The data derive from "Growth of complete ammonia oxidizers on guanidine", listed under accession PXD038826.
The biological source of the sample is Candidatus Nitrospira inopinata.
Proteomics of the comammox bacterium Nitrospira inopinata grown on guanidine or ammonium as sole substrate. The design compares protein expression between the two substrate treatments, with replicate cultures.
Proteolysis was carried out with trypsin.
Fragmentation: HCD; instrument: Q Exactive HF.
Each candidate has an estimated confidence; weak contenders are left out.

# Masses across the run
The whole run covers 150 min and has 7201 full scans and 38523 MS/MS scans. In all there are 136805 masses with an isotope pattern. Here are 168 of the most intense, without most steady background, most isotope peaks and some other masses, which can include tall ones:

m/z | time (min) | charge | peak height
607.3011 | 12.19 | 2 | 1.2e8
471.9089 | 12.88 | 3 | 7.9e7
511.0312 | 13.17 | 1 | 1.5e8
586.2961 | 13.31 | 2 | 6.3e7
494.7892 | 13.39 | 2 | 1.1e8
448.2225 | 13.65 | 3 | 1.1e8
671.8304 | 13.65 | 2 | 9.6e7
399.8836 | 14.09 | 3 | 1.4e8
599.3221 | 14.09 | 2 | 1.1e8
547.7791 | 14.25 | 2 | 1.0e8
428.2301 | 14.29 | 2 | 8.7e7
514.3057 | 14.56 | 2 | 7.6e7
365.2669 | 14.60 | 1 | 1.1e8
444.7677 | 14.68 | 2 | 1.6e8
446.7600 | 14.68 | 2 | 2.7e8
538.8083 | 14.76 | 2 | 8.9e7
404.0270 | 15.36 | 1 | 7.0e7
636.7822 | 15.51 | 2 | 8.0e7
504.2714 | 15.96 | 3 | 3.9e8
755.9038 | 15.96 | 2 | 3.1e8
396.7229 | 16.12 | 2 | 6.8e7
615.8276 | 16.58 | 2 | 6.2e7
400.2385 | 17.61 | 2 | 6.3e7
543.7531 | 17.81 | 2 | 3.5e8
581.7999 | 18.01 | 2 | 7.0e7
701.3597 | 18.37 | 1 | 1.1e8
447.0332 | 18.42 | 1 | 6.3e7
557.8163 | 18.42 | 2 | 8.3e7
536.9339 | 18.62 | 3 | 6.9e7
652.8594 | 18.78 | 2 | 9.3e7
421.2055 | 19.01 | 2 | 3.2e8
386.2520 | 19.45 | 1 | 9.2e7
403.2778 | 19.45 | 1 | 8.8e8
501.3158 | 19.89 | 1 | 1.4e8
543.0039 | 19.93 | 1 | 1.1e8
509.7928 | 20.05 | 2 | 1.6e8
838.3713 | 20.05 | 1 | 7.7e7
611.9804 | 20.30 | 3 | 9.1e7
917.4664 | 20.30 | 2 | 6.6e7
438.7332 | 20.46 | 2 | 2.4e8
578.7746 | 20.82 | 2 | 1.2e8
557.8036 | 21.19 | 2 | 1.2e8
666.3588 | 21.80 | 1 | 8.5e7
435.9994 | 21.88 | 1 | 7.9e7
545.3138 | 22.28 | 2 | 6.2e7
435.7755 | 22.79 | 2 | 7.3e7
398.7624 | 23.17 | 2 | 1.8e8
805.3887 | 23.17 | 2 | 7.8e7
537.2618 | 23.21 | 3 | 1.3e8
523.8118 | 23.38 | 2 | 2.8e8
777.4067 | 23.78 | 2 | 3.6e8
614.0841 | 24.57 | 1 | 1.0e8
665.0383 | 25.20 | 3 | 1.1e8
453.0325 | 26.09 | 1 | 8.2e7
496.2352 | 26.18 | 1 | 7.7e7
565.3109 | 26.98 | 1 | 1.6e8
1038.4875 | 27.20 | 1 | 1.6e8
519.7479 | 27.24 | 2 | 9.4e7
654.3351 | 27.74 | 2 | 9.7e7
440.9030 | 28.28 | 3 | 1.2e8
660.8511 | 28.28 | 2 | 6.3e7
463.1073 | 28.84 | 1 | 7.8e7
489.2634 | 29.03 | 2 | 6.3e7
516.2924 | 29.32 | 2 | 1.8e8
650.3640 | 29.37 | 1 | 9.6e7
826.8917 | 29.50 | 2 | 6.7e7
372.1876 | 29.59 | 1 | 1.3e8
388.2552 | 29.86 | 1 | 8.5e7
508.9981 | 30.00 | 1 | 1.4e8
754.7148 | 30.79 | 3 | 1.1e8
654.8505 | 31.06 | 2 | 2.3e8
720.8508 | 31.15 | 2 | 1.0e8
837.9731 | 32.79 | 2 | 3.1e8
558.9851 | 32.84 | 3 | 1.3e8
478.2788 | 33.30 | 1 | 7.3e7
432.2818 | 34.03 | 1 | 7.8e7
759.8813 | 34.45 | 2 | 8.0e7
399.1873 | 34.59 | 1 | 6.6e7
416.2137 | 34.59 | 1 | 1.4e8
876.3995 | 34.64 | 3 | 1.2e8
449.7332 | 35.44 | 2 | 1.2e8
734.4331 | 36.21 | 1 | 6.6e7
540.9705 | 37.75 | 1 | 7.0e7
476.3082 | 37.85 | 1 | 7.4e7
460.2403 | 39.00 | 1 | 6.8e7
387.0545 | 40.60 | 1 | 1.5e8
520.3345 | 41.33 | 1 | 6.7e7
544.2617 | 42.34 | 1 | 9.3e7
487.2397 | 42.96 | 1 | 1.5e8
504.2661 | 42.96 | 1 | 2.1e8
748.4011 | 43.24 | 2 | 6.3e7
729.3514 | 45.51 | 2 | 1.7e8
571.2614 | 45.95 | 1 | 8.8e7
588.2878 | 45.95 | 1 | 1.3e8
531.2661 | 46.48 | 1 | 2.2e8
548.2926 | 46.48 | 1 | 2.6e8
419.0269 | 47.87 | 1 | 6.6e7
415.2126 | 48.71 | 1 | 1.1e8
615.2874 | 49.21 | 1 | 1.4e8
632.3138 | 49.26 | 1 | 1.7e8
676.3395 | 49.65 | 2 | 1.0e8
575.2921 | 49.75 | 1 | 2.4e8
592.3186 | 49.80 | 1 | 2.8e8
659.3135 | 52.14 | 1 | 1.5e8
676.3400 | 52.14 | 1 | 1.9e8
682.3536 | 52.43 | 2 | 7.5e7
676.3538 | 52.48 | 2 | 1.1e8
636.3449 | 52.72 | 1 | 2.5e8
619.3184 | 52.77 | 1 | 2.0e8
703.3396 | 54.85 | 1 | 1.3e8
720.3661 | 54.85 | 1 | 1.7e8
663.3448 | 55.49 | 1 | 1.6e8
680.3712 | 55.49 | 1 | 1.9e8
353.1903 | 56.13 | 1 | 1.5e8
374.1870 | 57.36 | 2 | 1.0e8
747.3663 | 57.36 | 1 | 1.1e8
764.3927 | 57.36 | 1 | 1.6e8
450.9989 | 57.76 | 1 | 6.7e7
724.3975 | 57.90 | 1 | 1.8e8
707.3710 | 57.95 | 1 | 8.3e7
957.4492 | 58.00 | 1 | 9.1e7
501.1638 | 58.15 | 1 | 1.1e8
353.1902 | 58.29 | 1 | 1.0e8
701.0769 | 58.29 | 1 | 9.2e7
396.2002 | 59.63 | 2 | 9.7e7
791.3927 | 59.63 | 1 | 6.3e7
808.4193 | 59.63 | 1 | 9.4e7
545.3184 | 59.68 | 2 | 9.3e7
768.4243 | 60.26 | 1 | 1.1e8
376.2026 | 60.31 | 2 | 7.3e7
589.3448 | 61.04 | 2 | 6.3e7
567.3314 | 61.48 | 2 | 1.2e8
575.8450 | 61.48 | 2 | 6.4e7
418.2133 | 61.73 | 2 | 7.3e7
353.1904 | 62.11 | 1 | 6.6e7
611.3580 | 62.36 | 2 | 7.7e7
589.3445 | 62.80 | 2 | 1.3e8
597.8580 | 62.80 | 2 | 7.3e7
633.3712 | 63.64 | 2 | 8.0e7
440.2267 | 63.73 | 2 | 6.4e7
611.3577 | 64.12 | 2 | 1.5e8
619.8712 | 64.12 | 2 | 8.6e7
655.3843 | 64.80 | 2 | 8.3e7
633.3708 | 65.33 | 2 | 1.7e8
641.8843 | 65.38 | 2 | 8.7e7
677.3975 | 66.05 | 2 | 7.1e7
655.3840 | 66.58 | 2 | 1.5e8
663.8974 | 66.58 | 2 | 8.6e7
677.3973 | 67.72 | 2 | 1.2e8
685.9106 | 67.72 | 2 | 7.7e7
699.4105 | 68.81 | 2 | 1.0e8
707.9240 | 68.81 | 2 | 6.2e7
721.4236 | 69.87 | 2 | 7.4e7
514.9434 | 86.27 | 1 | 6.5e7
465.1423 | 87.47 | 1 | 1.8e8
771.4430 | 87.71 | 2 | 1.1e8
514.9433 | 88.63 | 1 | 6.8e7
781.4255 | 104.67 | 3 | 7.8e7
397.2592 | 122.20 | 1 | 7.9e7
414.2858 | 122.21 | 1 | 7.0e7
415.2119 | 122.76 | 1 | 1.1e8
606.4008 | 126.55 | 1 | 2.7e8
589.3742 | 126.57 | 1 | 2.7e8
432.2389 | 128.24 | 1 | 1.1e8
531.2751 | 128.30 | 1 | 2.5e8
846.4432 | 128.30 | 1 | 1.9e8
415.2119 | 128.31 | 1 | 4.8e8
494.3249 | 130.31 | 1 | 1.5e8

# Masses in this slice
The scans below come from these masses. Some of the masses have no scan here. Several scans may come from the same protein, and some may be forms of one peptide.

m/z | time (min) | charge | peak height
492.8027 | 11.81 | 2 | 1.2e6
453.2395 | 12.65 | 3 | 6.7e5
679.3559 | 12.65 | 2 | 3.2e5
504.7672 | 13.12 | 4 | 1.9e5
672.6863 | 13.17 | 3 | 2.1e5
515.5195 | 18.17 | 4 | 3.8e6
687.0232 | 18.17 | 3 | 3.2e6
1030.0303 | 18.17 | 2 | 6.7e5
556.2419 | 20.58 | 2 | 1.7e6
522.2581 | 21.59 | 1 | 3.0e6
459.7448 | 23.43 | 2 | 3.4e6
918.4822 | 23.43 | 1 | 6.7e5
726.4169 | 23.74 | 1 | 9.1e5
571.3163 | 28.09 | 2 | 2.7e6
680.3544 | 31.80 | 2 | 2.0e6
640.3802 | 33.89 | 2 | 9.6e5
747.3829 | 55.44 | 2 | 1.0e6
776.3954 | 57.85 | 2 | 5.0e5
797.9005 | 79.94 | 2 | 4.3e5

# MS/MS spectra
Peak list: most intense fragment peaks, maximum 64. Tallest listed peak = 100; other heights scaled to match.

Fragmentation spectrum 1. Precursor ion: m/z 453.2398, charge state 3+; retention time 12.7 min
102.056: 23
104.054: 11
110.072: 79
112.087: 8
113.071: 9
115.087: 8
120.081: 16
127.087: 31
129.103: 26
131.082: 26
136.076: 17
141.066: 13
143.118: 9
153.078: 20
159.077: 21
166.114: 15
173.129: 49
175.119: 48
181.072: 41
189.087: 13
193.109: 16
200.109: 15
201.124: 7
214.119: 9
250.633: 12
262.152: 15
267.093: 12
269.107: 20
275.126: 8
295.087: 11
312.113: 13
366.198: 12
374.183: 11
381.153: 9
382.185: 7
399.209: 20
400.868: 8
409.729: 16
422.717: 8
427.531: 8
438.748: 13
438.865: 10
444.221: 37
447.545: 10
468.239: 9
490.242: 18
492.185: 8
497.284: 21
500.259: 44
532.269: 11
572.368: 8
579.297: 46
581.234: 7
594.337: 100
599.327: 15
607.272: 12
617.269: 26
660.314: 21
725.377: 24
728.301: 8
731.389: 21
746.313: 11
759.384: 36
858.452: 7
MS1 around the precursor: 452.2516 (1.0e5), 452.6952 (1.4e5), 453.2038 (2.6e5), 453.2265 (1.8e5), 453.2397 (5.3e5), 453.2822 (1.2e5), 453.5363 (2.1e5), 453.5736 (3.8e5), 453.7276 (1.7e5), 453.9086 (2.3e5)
Fragment ions:
m/z 175.119: y1
m/z 262.152: y2
m/z 399.209: y3
m/z 200.109: y3^2
m/z 500.259: y4
m/z 250.633: y4^2
m/z 599.327: y5
m/z 579.297: y10^2
m/z 201.124: b2
m/z 660.314: b6
m/z 759.384: b7
m/z 858.452: b8
m/z 382.185: y3-NH3
m/z 173.129: a2
m/z 731.389: a7
m/z 104.054: imm. M
m/z 110.072: imm. H
m/z 112.087: imm. R-NH3
Leading candidate: SIMRDGVVTHSR - near certain
Source protein: Glucose-6-phosphate 1-dehydrogenase (zwf, A0A0S4KSH0, Candidatus Nitrospira)

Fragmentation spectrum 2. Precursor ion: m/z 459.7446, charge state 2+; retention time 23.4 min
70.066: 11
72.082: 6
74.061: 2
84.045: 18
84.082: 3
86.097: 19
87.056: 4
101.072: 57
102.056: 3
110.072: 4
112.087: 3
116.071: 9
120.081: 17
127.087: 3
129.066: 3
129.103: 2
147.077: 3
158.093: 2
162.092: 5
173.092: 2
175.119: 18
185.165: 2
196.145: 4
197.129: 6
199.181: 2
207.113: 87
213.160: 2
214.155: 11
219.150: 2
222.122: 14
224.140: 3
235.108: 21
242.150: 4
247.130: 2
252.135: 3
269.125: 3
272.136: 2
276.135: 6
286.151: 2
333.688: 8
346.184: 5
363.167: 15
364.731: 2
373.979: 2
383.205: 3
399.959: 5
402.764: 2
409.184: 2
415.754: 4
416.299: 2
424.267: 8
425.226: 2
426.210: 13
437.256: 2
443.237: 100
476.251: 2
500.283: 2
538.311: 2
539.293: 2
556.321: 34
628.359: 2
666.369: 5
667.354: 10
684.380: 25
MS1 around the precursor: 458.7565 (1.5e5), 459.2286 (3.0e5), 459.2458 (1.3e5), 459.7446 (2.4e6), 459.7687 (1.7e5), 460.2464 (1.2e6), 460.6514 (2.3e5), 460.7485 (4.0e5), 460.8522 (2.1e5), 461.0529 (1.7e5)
Fragment ions:
m/z 175.119: y1
m/z 346.184: y3
m/z 443.237: y4
m/z 222.122: y4^2
m/z 556.321: y5
m/z 684.380: y6
m/z 235.108: b2
m/z 363.167: b3
m/z 476.251: b4
m/z 158.093: y1-NH3
m/z 272.136: y2-NH3
m/z 425.226: y4-H2O
m/z 426.210: y4-NH3
m/z 539.293: y5-NH3
m/z 667.354: y6-NH3
m/z 207.113: a2
m/z 214.155: internal QL-CO
m/z 242.150: internal QL
m/z 269.125: internal PGN
m/z 276.135: internal FQ
m/z 70.066: imm. P
m/z 84.045: imm. Q-NH3
m/z 86.097: imm. L/I
m/z 87.056: imm. N
m/z 101.072: imm. Q
m/z 112.087: imm. R-NH3
m/z 120.081: imm. F
Leading candidate: SFQLPGNR - near certain
Source protein: Glucose-6-phosphate 1-dehydrogenase (zwf, A0A0S4KSH0, Candidatus Nitrospira)

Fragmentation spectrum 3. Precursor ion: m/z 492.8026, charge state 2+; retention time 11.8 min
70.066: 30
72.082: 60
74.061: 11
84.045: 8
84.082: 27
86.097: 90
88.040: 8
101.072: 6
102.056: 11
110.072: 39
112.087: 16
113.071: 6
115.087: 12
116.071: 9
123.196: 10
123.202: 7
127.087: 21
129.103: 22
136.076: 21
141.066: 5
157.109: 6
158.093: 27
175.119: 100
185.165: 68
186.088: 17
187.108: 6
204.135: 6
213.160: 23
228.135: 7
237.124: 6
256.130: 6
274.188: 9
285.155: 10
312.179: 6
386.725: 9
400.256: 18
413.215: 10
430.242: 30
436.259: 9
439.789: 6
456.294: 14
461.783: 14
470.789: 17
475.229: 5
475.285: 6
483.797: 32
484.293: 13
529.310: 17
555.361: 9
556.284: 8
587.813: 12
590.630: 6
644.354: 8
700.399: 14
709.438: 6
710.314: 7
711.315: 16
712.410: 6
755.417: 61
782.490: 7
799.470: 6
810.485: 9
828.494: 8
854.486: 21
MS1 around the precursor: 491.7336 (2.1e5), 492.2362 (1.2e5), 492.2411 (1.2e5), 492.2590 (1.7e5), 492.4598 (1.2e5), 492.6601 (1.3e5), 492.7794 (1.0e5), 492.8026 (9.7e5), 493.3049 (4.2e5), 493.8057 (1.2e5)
Fragment ions:
m/z 175.119: y1
m/z 430.242: y4
m/z 529.310: y5
m/z 386.725: y7^2
m/z 436.259: y8^2
m/z 213.160: b2
m/z 456.294: b4
m/z 555.361: b5
m/z 709.438: b7
m/z 810.485: b8
m/z 157.109: y1-H2O
m/z 158.093: y1-NH3
m/z 413.215: y4-NH3
m/z 755.417: y7-NH3
m/z 854.486: y8-NH3
m/z 185.165: a2
m/z 782.490: a8
m/z 483.797: parent-H2O^2
m/z 484.293: parent-NH3^2
m/z 187.108: internal VS
m/z 256.130: internal PGT
m/z 70.066: imm. P
m/z 72.082: imm. V
m/z 74.061: imm. T
m/z 86.097: imm. L/I
m/z 112.087: imm. R-NH3
Leading candidate: IVSRVPGTR - near certain
Source protein: Glucose-6-phosphate 1-dehydrogenase (zwf, A0A0S4KSH0, Candidatus Nitrospira)

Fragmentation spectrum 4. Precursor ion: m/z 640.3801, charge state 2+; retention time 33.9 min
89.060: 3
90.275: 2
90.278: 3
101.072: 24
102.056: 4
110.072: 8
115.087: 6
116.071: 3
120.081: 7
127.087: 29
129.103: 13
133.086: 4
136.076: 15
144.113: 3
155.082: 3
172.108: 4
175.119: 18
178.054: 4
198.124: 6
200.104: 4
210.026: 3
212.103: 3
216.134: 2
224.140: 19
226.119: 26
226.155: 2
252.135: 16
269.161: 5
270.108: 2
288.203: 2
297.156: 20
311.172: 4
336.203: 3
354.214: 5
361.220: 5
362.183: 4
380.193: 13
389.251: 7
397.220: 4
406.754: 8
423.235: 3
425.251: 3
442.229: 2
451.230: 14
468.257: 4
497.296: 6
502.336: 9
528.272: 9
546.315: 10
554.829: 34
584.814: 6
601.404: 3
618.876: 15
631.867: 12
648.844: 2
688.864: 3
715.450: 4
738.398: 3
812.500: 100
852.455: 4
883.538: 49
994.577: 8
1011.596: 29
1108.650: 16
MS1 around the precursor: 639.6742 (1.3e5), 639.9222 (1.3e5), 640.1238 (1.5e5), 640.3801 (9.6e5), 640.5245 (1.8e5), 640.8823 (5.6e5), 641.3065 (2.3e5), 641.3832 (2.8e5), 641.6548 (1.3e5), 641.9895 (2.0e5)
Fragment ions:
m/z 175.119: y1
m/z 288.203: y2
m/z 389.251: y3
m/z 502.336: y4
m/z 601.404: y5
m/z 715.450: y6
m/z 812.500: y7
m/z 406.754: y7^2
m/z 883.538: y8
m/z 1011.596: y9
m/z 1108.650: y10
m/z 554.829: y10^2
m/z 269.161: b2
m/z 397.220: b3
m/z 468.257: b4
m/z 994.577: y9-NH3
m/z 497.296: y9-H2O^2
m/z 546.315: y10-NH3^2
m/z 252.135: b2-NH3
m/z 380.193: b3-NH3
m/z 451.230: b4-NH3
m/z 144.113: a1
m/z 631.867: parent-NH3^2
m/z 172.108: internal QA-CO
m/z 198.124: internal PQ-CO
m/z 200.104: internal QA
m/z 212.103: internal PN
m/z 226.119: internal PQ
m/z 297.156: internal PQA
m/z 311.172: internal PNV
m/z 101.072: imm. Q
Leading candidate: K[+43.0058]PQAPNVLTLR - very likely; [+43.0058]-KPQAPNVLTLR - long shot
The fragments leave the site open.
Source protein: Glucose-6-phosphate 1-dehydrogenase (zwf, A0A0S4KSH0, Candidatus Nitrospira)

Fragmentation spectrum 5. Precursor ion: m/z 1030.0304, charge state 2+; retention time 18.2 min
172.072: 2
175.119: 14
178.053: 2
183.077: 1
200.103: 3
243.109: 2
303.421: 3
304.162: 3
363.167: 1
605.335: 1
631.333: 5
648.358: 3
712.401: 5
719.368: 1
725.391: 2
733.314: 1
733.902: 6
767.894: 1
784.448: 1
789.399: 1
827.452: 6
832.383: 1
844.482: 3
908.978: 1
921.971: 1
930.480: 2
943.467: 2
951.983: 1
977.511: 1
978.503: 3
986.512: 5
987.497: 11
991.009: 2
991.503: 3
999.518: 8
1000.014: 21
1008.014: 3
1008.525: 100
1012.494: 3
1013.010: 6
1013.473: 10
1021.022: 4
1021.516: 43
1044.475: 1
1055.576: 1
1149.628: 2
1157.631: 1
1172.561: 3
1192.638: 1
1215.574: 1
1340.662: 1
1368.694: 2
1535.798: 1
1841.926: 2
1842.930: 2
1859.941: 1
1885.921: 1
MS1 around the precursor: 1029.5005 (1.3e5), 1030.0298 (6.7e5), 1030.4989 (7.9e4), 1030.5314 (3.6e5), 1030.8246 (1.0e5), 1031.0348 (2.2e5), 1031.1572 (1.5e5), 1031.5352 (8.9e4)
Fragment ions:
m/z 175.119: y1
m/z 648.358: y5
m/z 844.482: y7
m/z 605.335: y10^2
m/z 733.902: y13^2
m/z 1859.941: y16
m/z 930.480: y16^2
m/z 200.103: b2
m/z 363.167: b3
m/z 1044.475: b10
m/z 1215.574: b11
m/z 631.333: y5-NH3
m/z 827.452: y7-NH3
m/z 1055.576: y9-NH3
m/z 1192.638: y10-NH3
m/z 725.391: y13-NH3^2
m/z 1842.930: y16-NH3
m/z 921.971: y16-NH3^2
m/z 183.077: b2-NH3
m/z 733.314: b7-H2O
m/z 832.383: b8-H2O
m/z 1021.022: parent-H2O^2
m/z 1021.516: parent-NH3^2
Leading candidate: AQYTEGTVHGK[+43.0058]PVPGYRR - toss-up
Source protein: Glucose-6-phosphate 1-dehydrogenase (zwf, A0A0S4KSH0, Candidatus Nitrospira), if the peptide is right

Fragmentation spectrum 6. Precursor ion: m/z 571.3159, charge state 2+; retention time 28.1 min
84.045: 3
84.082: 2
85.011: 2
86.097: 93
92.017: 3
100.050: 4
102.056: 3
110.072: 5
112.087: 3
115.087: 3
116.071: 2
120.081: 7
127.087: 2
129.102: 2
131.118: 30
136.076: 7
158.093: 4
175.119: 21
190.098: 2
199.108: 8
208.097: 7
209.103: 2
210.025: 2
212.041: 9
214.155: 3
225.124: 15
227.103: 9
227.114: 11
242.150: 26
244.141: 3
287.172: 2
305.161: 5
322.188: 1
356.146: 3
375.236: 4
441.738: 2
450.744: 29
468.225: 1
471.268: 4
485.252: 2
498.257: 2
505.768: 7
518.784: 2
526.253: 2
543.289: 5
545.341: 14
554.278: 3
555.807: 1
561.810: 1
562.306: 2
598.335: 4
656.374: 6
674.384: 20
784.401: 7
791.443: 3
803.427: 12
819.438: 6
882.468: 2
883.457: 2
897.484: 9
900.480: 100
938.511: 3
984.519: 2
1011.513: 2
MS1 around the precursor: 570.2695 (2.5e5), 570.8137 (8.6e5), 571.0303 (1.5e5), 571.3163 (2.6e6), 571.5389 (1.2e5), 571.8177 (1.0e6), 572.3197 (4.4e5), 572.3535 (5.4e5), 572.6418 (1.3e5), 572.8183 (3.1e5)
Fragment ions:
m/z 175.119: y1
m/z 375.236: y3
m/z 545.341: y5
m/z 674.384: y6
m/z 803.427: y7
m/z 900.480: y8
m/z 450.744: y8^2
m/z 242.150: b2
m/z 158.093: y1-NH3
m/z 656.374: y6-H2O
m/z 882.468: y8-H2O
m/z 883.457: y8-NH3
m/z 441.738: y8-H2O^2
m/z 1011.513: y9-NH3
m/z 505.768: y9-H2O^2
m/z 225.124: b2-NH3
m/z 214.155: a2
m/z 562.306: parent-H2O^2
m/z 199.108: internal PE-CO
m/z 227.103: internal PE
m/z 356.146: internal PEE
m/z 526.253: internal PEEGL
m/z 84.045: imm. E-H2O
m/z 86.097: imm. L/I
m/z 102.056: imm. E
m/z 112.087: imm. R-NH3
Leading candidate: IQPEEGLSLR - near certain
Source protein: Glucose-6-phosphate 1-dehydrogenase (zwf, A0A0S4KSH0, Candidatus Nitrospira)

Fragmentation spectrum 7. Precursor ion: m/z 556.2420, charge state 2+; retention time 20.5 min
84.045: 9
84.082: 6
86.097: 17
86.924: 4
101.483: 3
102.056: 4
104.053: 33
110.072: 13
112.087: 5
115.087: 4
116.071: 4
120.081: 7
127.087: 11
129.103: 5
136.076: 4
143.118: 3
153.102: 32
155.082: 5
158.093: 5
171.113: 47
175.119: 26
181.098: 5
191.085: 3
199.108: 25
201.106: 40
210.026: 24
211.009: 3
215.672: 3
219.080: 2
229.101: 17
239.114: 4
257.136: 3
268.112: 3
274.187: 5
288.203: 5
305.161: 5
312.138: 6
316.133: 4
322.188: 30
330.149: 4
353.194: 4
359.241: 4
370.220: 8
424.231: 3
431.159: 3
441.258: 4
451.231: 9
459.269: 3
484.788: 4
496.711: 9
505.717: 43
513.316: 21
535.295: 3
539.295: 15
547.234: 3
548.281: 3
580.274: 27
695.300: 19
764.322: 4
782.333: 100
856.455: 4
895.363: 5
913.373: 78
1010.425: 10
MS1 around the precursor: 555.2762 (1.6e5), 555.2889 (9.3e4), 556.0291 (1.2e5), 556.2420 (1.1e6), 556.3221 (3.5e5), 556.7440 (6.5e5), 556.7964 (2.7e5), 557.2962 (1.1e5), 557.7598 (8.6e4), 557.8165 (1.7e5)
Fragment ions:
m/z 175.119: y1
m/z 322.188: y2
m/z 451.231: y3
m/z 580.274: y4
m/z 695.300: y5
m/z 782.333: y6
m/z 913.373: y7
m/z 1010.425: y8
m/z 505.717: y8^2
m/z 199.108: b2
m/z 330.149: b3
m/z 158.093: y1-NH3
m/z 305.161: y2-NH3
m/z 764.322: y6-H2O
m/z 895.363: y7-H2O
m/z 496.711: y8-H2O^2
m/z 181.098: b2-H2O
m/z 312.138: b3-H2O
m/z 171.113: a2
m/z 547.234: parent-H2O^2
m/z 191.085: internal MS-CO
m/z 201.106: internal PM-CO
m/z 219.080: internal MS
m/z 229.101: internal PM
m/z 316.133: internal PMS
m/z 431.159: internal PMSD
m/z 84.045: imm. E-H2O
m/z 102.056: imm. E
m/z 104.053: imm. M
m/z 112.087: imm. R-NH3
m/z 120.081: imm. F
Leading candidate: TPMSDEEFR - near certain
Source protein: Glucose-6-phosphate 1-dehydrogenase (zwf, A0A0S4KSH0, Candidatus Nitrospira)

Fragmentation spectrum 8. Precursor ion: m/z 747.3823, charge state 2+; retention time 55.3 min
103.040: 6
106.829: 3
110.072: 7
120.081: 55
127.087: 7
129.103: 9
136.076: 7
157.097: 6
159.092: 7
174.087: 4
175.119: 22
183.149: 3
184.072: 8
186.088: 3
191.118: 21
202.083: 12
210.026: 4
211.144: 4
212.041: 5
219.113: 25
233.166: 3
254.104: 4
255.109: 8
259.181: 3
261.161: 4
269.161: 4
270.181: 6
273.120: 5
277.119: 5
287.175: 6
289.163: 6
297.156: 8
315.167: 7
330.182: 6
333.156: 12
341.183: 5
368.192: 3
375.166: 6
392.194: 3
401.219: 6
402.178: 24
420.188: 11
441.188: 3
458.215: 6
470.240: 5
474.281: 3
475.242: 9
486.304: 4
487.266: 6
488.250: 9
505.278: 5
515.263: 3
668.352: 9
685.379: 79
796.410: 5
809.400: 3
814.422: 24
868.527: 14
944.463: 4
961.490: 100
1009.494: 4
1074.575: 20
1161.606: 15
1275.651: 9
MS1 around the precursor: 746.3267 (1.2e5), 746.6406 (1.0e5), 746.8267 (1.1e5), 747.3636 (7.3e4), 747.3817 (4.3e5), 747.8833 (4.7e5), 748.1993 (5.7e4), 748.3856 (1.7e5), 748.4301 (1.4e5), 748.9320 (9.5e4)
Fragment ions:
m/z 175.119: y1
m/z 289.163: y2
m/z 475.242: y3
m/z 685.379: y5
m/z 814.422: y6
m/z 961.490: y7
m/z 1074.575: y8
m/z 1161.606: y9
m/z 1275.651: y10
m/z 219.113: b2
m/z 333.156: b3
m/z 420.188: b4
m/z 458.215: y3-NH3
m/z 668.352: y5-NH3
m/z 796.410: y6-H2O
m/z 944.463: y7-NH3
m/z 402.178: b4-H2O
m/z 515.263: b5-H2O
m/z 191.118: a2
m/z 392.194: a4
m/z 174.087: internal NS-CO
m/z 183.149: internal PI-CO
m/z 184.072: internal NS-H2O
m/z 186.088: internal AN
m/z 202.083: internal NS
m/z 211.144: internal PI
m/z 233.166: internal IF-CO
m/z 255.109: internal ANS-H2O
m/z 261.161: internal IF
m/z 273.120: internal ANS
m/z 277.119: internal FE
m/z 297.156: internal NSI-H2O
m/z 315.167: internal NSI
m/z 120.081: imm. F
m/z 159.092: imm. W
Leading candidate: FANSIFEPIWNR - near certain
Source protein: Glucose-6-phosphate 1-dehydrogenase (zwf, A0A0S4KSH0, Candidatus Nitrospira)

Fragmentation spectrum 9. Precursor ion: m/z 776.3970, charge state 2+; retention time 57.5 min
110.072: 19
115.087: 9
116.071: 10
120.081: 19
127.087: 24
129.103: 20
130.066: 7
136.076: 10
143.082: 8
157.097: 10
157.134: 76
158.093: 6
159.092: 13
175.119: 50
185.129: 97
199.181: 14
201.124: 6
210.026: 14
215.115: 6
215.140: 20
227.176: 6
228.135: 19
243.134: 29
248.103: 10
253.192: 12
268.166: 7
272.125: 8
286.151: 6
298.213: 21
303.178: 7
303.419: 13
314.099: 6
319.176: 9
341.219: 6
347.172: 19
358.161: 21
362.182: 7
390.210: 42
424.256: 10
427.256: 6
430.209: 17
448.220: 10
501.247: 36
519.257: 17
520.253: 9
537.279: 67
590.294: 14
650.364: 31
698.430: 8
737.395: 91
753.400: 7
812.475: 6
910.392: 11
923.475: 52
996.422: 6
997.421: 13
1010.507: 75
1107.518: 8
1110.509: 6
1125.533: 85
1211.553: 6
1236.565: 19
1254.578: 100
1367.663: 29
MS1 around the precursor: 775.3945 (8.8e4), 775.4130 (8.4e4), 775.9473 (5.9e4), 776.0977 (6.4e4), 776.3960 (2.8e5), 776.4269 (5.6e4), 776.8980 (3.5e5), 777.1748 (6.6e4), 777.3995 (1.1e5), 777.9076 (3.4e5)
Fragment ions:
m/z 175.119: y1
m/z 303.178: y2
m/z 390.210: y3
m/z 537.279: y4
m/z 650.364: y5
m/z 737.395: y6
m/z 923.475: y7
m/z 1010.507: y8
m/z 1125.533: y9
m/z 1254.578: y10
m/z 1367.663: y11
m/z 185.129: b2
m/z 298.213: b3
m/z 427.256: b4
m/z 158.093: y1-NH3
m/z 286.151: y2-NH3
m/z 520.253: y4-NH3
m/z 1107.518: y9-H2O
m/z 1236.565: y10-H2O
m/z 157.134: a2
m/z 199.181: internal LI-CO
m/z 201.124: internal SI
m/z 215.140: internal IE-CO
m/z 227.176: internal LI
m/z 243.134: internal IE
m/z 358.161: internal IED
m/z 120.081: imm. F
m/z 159.092: imm. W
Leading candidate: ALIEDSWSIFSQR - near certain
Source protein: Glucose-6-phosphate 1-dehydrogenase (zwf, A0A0S4KSH0, Candidatus Nitrospira)

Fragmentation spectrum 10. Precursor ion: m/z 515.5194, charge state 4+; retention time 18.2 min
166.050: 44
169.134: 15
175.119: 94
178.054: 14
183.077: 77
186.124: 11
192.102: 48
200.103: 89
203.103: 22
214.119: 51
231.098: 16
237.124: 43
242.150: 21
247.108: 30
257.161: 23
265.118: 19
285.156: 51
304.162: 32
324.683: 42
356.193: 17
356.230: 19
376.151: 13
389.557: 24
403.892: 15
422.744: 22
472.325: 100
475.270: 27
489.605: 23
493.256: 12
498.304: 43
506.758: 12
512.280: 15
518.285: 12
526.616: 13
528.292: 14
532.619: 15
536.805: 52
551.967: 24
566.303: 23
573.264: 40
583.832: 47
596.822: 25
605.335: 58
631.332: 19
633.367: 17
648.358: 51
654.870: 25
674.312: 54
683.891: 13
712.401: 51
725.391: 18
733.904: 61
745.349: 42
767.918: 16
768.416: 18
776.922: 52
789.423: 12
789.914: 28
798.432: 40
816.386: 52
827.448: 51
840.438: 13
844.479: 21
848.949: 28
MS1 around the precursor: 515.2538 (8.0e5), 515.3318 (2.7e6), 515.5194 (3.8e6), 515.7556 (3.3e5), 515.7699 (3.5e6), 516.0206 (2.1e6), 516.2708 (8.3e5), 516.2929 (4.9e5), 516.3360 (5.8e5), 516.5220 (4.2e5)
Fragment ions:
m/z 175.119: y1
m/z 648.358: y5
m/z 324.683: y5^2
m/z 844.479: y7
m/z 422.744: y7^2
m/z 536.805: y9^2
m/z 605.335: y10^2
m/z 403.892: y10^3
m/z 654.870: y11^2
m/z 733.904: y13^2
m/z 489.605: y13^3
m/z 798.432: y14^2
m/z 532.619: y14^3
m/z 848.949: y15^2
m/z 566.303: y15^3
m/z 200.103: b2
m/z 631.332: y5-NH3
m/z 827.448: y7-NH3
m/z 528.292: y9-NH3^2
m/z 596.822: y10-NH3^2
m/z 725.391: y13-NH3^2
m/z 789.423: y14-H2O^2
m/z 789.914: y14-NH3^2
m/z 840.438: y15-NH3^2
m/z 183.077: b2-NH3
m/z 203.103: internal TE-CO
m/z 231.098: internal TE
m/z 237.124: internal YT-CO
m/z 247.108: internal YT-H2O
m/z 265.118: internal YT
Leading candidate: AQYTEGTVHGK[+43.0058]PVPGYRR - very likely
Source protein: Glucose-6-phosphate 1-dehydrogenase (zwf, A0A0S4KSH0, Candidatus Nitrospira)

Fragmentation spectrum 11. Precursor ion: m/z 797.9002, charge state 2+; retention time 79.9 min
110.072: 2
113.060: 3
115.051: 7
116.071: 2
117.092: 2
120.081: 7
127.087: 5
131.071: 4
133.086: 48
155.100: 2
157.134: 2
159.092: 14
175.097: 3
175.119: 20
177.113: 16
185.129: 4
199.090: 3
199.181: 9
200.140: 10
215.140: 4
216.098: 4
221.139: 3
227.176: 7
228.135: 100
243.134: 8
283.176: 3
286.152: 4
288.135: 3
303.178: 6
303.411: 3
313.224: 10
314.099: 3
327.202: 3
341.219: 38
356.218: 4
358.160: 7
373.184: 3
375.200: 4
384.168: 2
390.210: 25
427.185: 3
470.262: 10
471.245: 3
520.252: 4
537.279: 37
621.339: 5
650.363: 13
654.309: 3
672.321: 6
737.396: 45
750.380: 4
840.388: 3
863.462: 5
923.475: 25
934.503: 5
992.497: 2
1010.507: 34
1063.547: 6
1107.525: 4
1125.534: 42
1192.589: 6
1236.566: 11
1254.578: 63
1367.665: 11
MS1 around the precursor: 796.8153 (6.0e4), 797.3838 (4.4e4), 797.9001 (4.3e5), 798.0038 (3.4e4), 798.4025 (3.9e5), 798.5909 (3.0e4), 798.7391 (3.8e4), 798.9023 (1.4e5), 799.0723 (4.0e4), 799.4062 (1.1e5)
Relative to scan 9, the neutral mass is about 43.01 Da heavier. Shared peaks include scan 9's y4, y5, y6, y7, y8, y9, y10 and y11. Moved by the same mass: scan 9's b2 to 228.135, b3 to 341.219, b4 to 470.262.
Fragment ions:
m/z 175.119: y1
m/z 303.178: y2
m/z 390.210: y3
m/z 537.279: y4
m/z 650.363: y5
m/z 737.396: y6
m/z 923.475: y7
m/z 1010.507: y8
m/z 1125.534: y9
m/z 1254.578: y10
m/z 1367.665: y11
m/z 115.051: b1
m/z 228.135: b2
m/z 341.219: b3
m/z 470.262: b4
m/z 672.321: b6
m/z 286.152: y2-NH3
m/z 373.184: y3-NH3
m/z 520.252: y4-NH3
m/z 992.497: y8-H2O
m/z 1107.525: y9-H2O
m/z 1236.566: y10-H2O
m/z 654.309: b6-H2O
m/z 840.388: b7-H2O
m/z 200.140: a2
m/z 313.224: a3
m/z 199.181: internal LI-CO
m/z 215.140: internal IE-CO
m/z 216.098: internal SQ
m/z 227.176: internal LI
m/z 243.134: internal IE
m/z 356.218: internal LIE
m/z 358.160: internal IED
m/z 471.245: internal LIED
m/z 120.081: imm. F
m/z 159.092: imm. W
Leading candidate: [+43.0058]-ALIEDSWSIFSQR - very likely
Source protein: Glucose-6-phosphate 1-dehydrogenase (zwf, A0A0S4KSH0, Candidatus Nitrospira)

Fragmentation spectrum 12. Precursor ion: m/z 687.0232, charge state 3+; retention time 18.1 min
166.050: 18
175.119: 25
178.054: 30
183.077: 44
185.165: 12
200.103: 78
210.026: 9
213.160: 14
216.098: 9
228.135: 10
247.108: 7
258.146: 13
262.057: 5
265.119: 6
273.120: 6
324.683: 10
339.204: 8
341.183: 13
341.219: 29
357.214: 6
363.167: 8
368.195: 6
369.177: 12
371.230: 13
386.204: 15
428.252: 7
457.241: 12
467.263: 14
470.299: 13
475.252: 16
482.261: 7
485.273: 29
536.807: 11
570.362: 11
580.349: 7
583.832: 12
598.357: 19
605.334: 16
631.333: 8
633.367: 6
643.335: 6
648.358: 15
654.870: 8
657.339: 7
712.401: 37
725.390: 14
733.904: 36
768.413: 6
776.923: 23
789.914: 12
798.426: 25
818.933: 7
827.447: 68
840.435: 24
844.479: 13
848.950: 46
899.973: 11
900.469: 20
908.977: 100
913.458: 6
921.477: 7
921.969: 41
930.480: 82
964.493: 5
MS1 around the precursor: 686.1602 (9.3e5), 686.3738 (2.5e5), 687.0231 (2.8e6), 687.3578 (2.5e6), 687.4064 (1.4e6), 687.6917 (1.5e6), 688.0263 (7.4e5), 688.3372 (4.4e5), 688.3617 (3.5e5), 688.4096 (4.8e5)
Same neutral mass as scan 10, at another charge and at about the same time. Shared peaks include scan 10's y5^2, y7, y9^2, y10^2, y11^2, y13^2, y14^2 and y15^2.
Fragment ions:
m/z 175.119: y1
m/z 648.358: y5
m/z 324.683: y5^2
m/z 844.479: y7
m/z 536.807: y9^2
m/z 605.334: y10^2
m/z 654.870: y11^2
m/z 733.904: y13^2
m/z 798.426: y14^2
m/z 848.950: y15^2
m/z 930.480: y16^2
m/z 200.103: b2
m/z 363.167: b3
m/z 631.333: y5-NH3
m/z 827.447: y7-NH3
m/z 725.390: y13-NH3^2
m/z 789.914: y14-NH3^2
m/z 840.435: y15-NH3^2
m/z 921.477: y16-H2O^2
m/z 921.969: y16-NH3^2
m/z 183.077: b2-NH3
m/z 247.108: internal YT-H2O
m/z 258.146: internal GTV
m/z 265.119: internal YT
Leading candidate: AQYTEGTVHGK[+43.0058]PVPGYRR - very likely
Source protein: Glucose-6-phosphate 1-dehydrogenase (zwf, A0A0S4KSH0, Candidatus Nitrospira)

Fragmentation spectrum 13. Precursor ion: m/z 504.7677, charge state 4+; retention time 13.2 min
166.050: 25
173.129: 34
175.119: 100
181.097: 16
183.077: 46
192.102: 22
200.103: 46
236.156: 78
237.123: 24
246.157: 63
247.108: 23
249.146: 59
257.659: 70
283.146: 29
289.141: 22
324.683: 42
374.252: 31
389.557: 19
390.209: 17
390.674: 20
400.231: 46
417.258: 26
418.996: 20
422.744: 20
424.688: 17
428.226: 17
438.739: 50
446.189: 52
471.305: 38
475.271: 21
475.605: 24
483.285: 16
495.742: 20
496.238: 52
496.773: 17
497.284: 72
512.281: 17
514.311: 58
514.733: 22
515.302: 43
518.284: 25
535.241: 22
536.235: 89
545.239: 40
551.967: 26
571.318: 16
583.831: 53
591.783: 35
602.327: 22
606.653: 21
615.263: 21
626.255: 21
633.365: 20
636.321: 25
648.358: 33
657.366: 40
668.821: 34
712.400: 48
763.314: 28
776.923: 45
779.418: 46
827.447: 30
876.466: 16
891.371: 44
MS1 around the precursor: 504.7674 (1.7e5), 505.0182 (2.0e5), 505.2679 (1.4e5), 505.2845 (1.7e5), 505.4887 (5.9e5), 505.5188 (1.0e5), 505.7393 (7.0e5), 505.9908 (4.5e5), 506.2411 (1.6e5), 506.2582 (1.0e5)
Relative to scan 12, this peptide measures about 43.01 Da lighter. Shared peaks include that scan's b2, y1, y5 and y5^2. Moved by the same mass, divided by the ion's charge: scan 12's y9^2 to 515.302, y10^2 to 583.831, y11^2 to 633.365, y13^2 to 712.400, y14^2 to 776.923.
Fragment ions:
m/z 175.119: y1
m/z 648.358: y5
m/z 324.683: y5^2
m/z 422.744: y7^2
m/z 515.302: y9^2
m/z 583.831: y10^2
m/z 389.557: y10^3
m/z 633.365: y11^2
m/z 712.400: y13^2
m/z 475.271: y13^3
m/z 776.923: y14^2
m/z 518.284: y14^3
m/z 827.447: y15^2
m/z 551.967: y15^3
m/z 200.103: b2
m/z 183.077: b2-NH3
m/z 475.605: y13^3 isotope
Leading candidate: AQYTEGTVHGKPVPGYRR - near certain
Source protein: Glucose-6-phosphate 1-dehydrogenase (zwf, A0A0S4KSH0, Candidatus Nitrospira)

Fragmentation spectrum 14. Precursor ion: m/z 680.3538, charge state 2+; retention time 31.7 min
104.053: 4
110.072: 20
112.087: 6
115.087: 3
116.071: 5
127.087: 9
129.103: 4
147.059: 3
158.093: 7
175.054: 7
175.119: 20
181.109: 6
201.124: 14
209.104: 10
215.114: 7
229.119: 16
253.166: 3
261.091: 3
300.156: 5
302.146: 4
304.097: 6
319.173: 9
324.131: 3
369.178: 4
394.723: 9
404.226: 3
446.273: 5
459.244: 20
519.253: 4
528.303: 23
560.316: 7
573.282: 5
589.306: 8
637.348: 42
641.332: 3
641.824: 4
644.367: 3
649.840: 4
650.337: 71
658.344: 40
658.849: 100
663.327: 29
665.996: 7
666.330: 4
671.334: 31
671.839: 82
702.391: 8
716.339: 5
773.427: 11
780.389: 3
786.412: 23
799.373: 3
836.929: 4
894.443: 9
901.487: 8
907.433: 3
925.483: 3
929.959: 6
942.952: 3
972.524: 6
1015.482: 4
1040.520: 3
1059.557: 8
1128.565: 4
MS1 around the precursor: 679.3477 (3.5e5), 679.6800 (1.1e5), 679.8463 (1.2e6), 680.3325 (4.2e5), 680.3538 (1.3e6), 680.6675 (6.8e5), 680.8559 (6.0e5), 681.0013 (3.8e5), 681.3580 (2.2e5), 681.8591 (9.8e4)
Fragment ions:
m/z 175.119: y1
m/z 404.226: y4
m/z 589.306: y6
m/z 702.391: y7
m/z 773.427: y8
m/z 901.487: y9
m/z 972.524: y10
m/z 1059.557: y11
m/z 229.119: b2
m/z 300.156: b3
m/z 158.093: y1-NH3
m/z 215.114: y2-NH3
m/z 369.178: b4-H2O
m/z 201.124: a2
m/z 112.087: imm. R-NH3
Leading candidate: DLASAQAINAATGR selected as M+1 - very likely
Source protein: Glucose-6-phosphate 1-dehydrogenase (zwf, A0A0S4KSH0, Candidatus Nitrospira)

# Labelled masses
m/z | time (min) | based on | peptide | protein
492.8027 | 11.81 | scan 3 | IVSRVPGTR | zwf
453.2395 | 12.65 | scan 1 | SIMRDGVVTHSR | zwf
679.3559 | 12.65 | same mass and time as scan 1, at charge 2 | SIMRDGVVTHSR | zwf
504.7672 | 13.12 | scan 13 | AQYTEGTVHGKPVPGYRR | zwf
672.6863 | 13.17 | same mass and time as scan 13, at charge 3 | AQYTEGTVHGKPVPGYRR | zwf
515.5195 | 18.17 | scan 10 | AQYTEGTVHGK[+43.0058]PVPGYRR | zwf
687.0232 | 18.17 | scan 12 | AQYTEGTVHGK[+43.0058]PVPGYRR | zwf
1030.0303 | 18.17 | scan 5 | AQYTEGTVHGK[+43.0058]PVPGYRR (only a guess) | zwf, if the peptide is right
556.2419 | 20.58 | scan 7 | TPMSDEEFR | zwf
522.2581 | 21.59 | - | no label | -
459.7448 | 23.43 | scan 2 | SFQLPGNR | zwf
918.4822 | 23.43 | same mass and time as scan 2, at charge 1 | SFQLPGNR | zwf
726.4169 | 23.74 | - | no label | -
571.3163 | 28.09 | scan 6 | IQPEEGLSLR | zwf
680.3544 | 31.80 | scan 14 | DLASAQAINAATGR selected as M+1 | zwf
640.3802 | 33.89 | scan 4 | K[+43.0058]PQAPNVLTLR (site uncertain) | zwf
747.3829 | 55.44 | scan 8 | FANSIFEPIWNR | zwf
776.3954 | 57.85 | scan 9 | ALIEDSWSIFSQR | zwf
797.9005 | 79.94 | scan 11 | [+43.0058]-ALIEDSWSIFSQR | zwf

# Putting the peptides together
- Scans 1, 2, 3, 4, 6, 7, 8, 9, 10, 11, 12, 13 and 14: 10 peptides of Glucose-6-phosphate 1-dehydrogenase (zwf, A0A0S4KSH0, Candidatus Nitrospira). These scans cover residues 68-88, 90-102, 129-136, 181-194, 221-232, 315-332 and 395-424 of its 518 residues. Scan 5 may belong here too.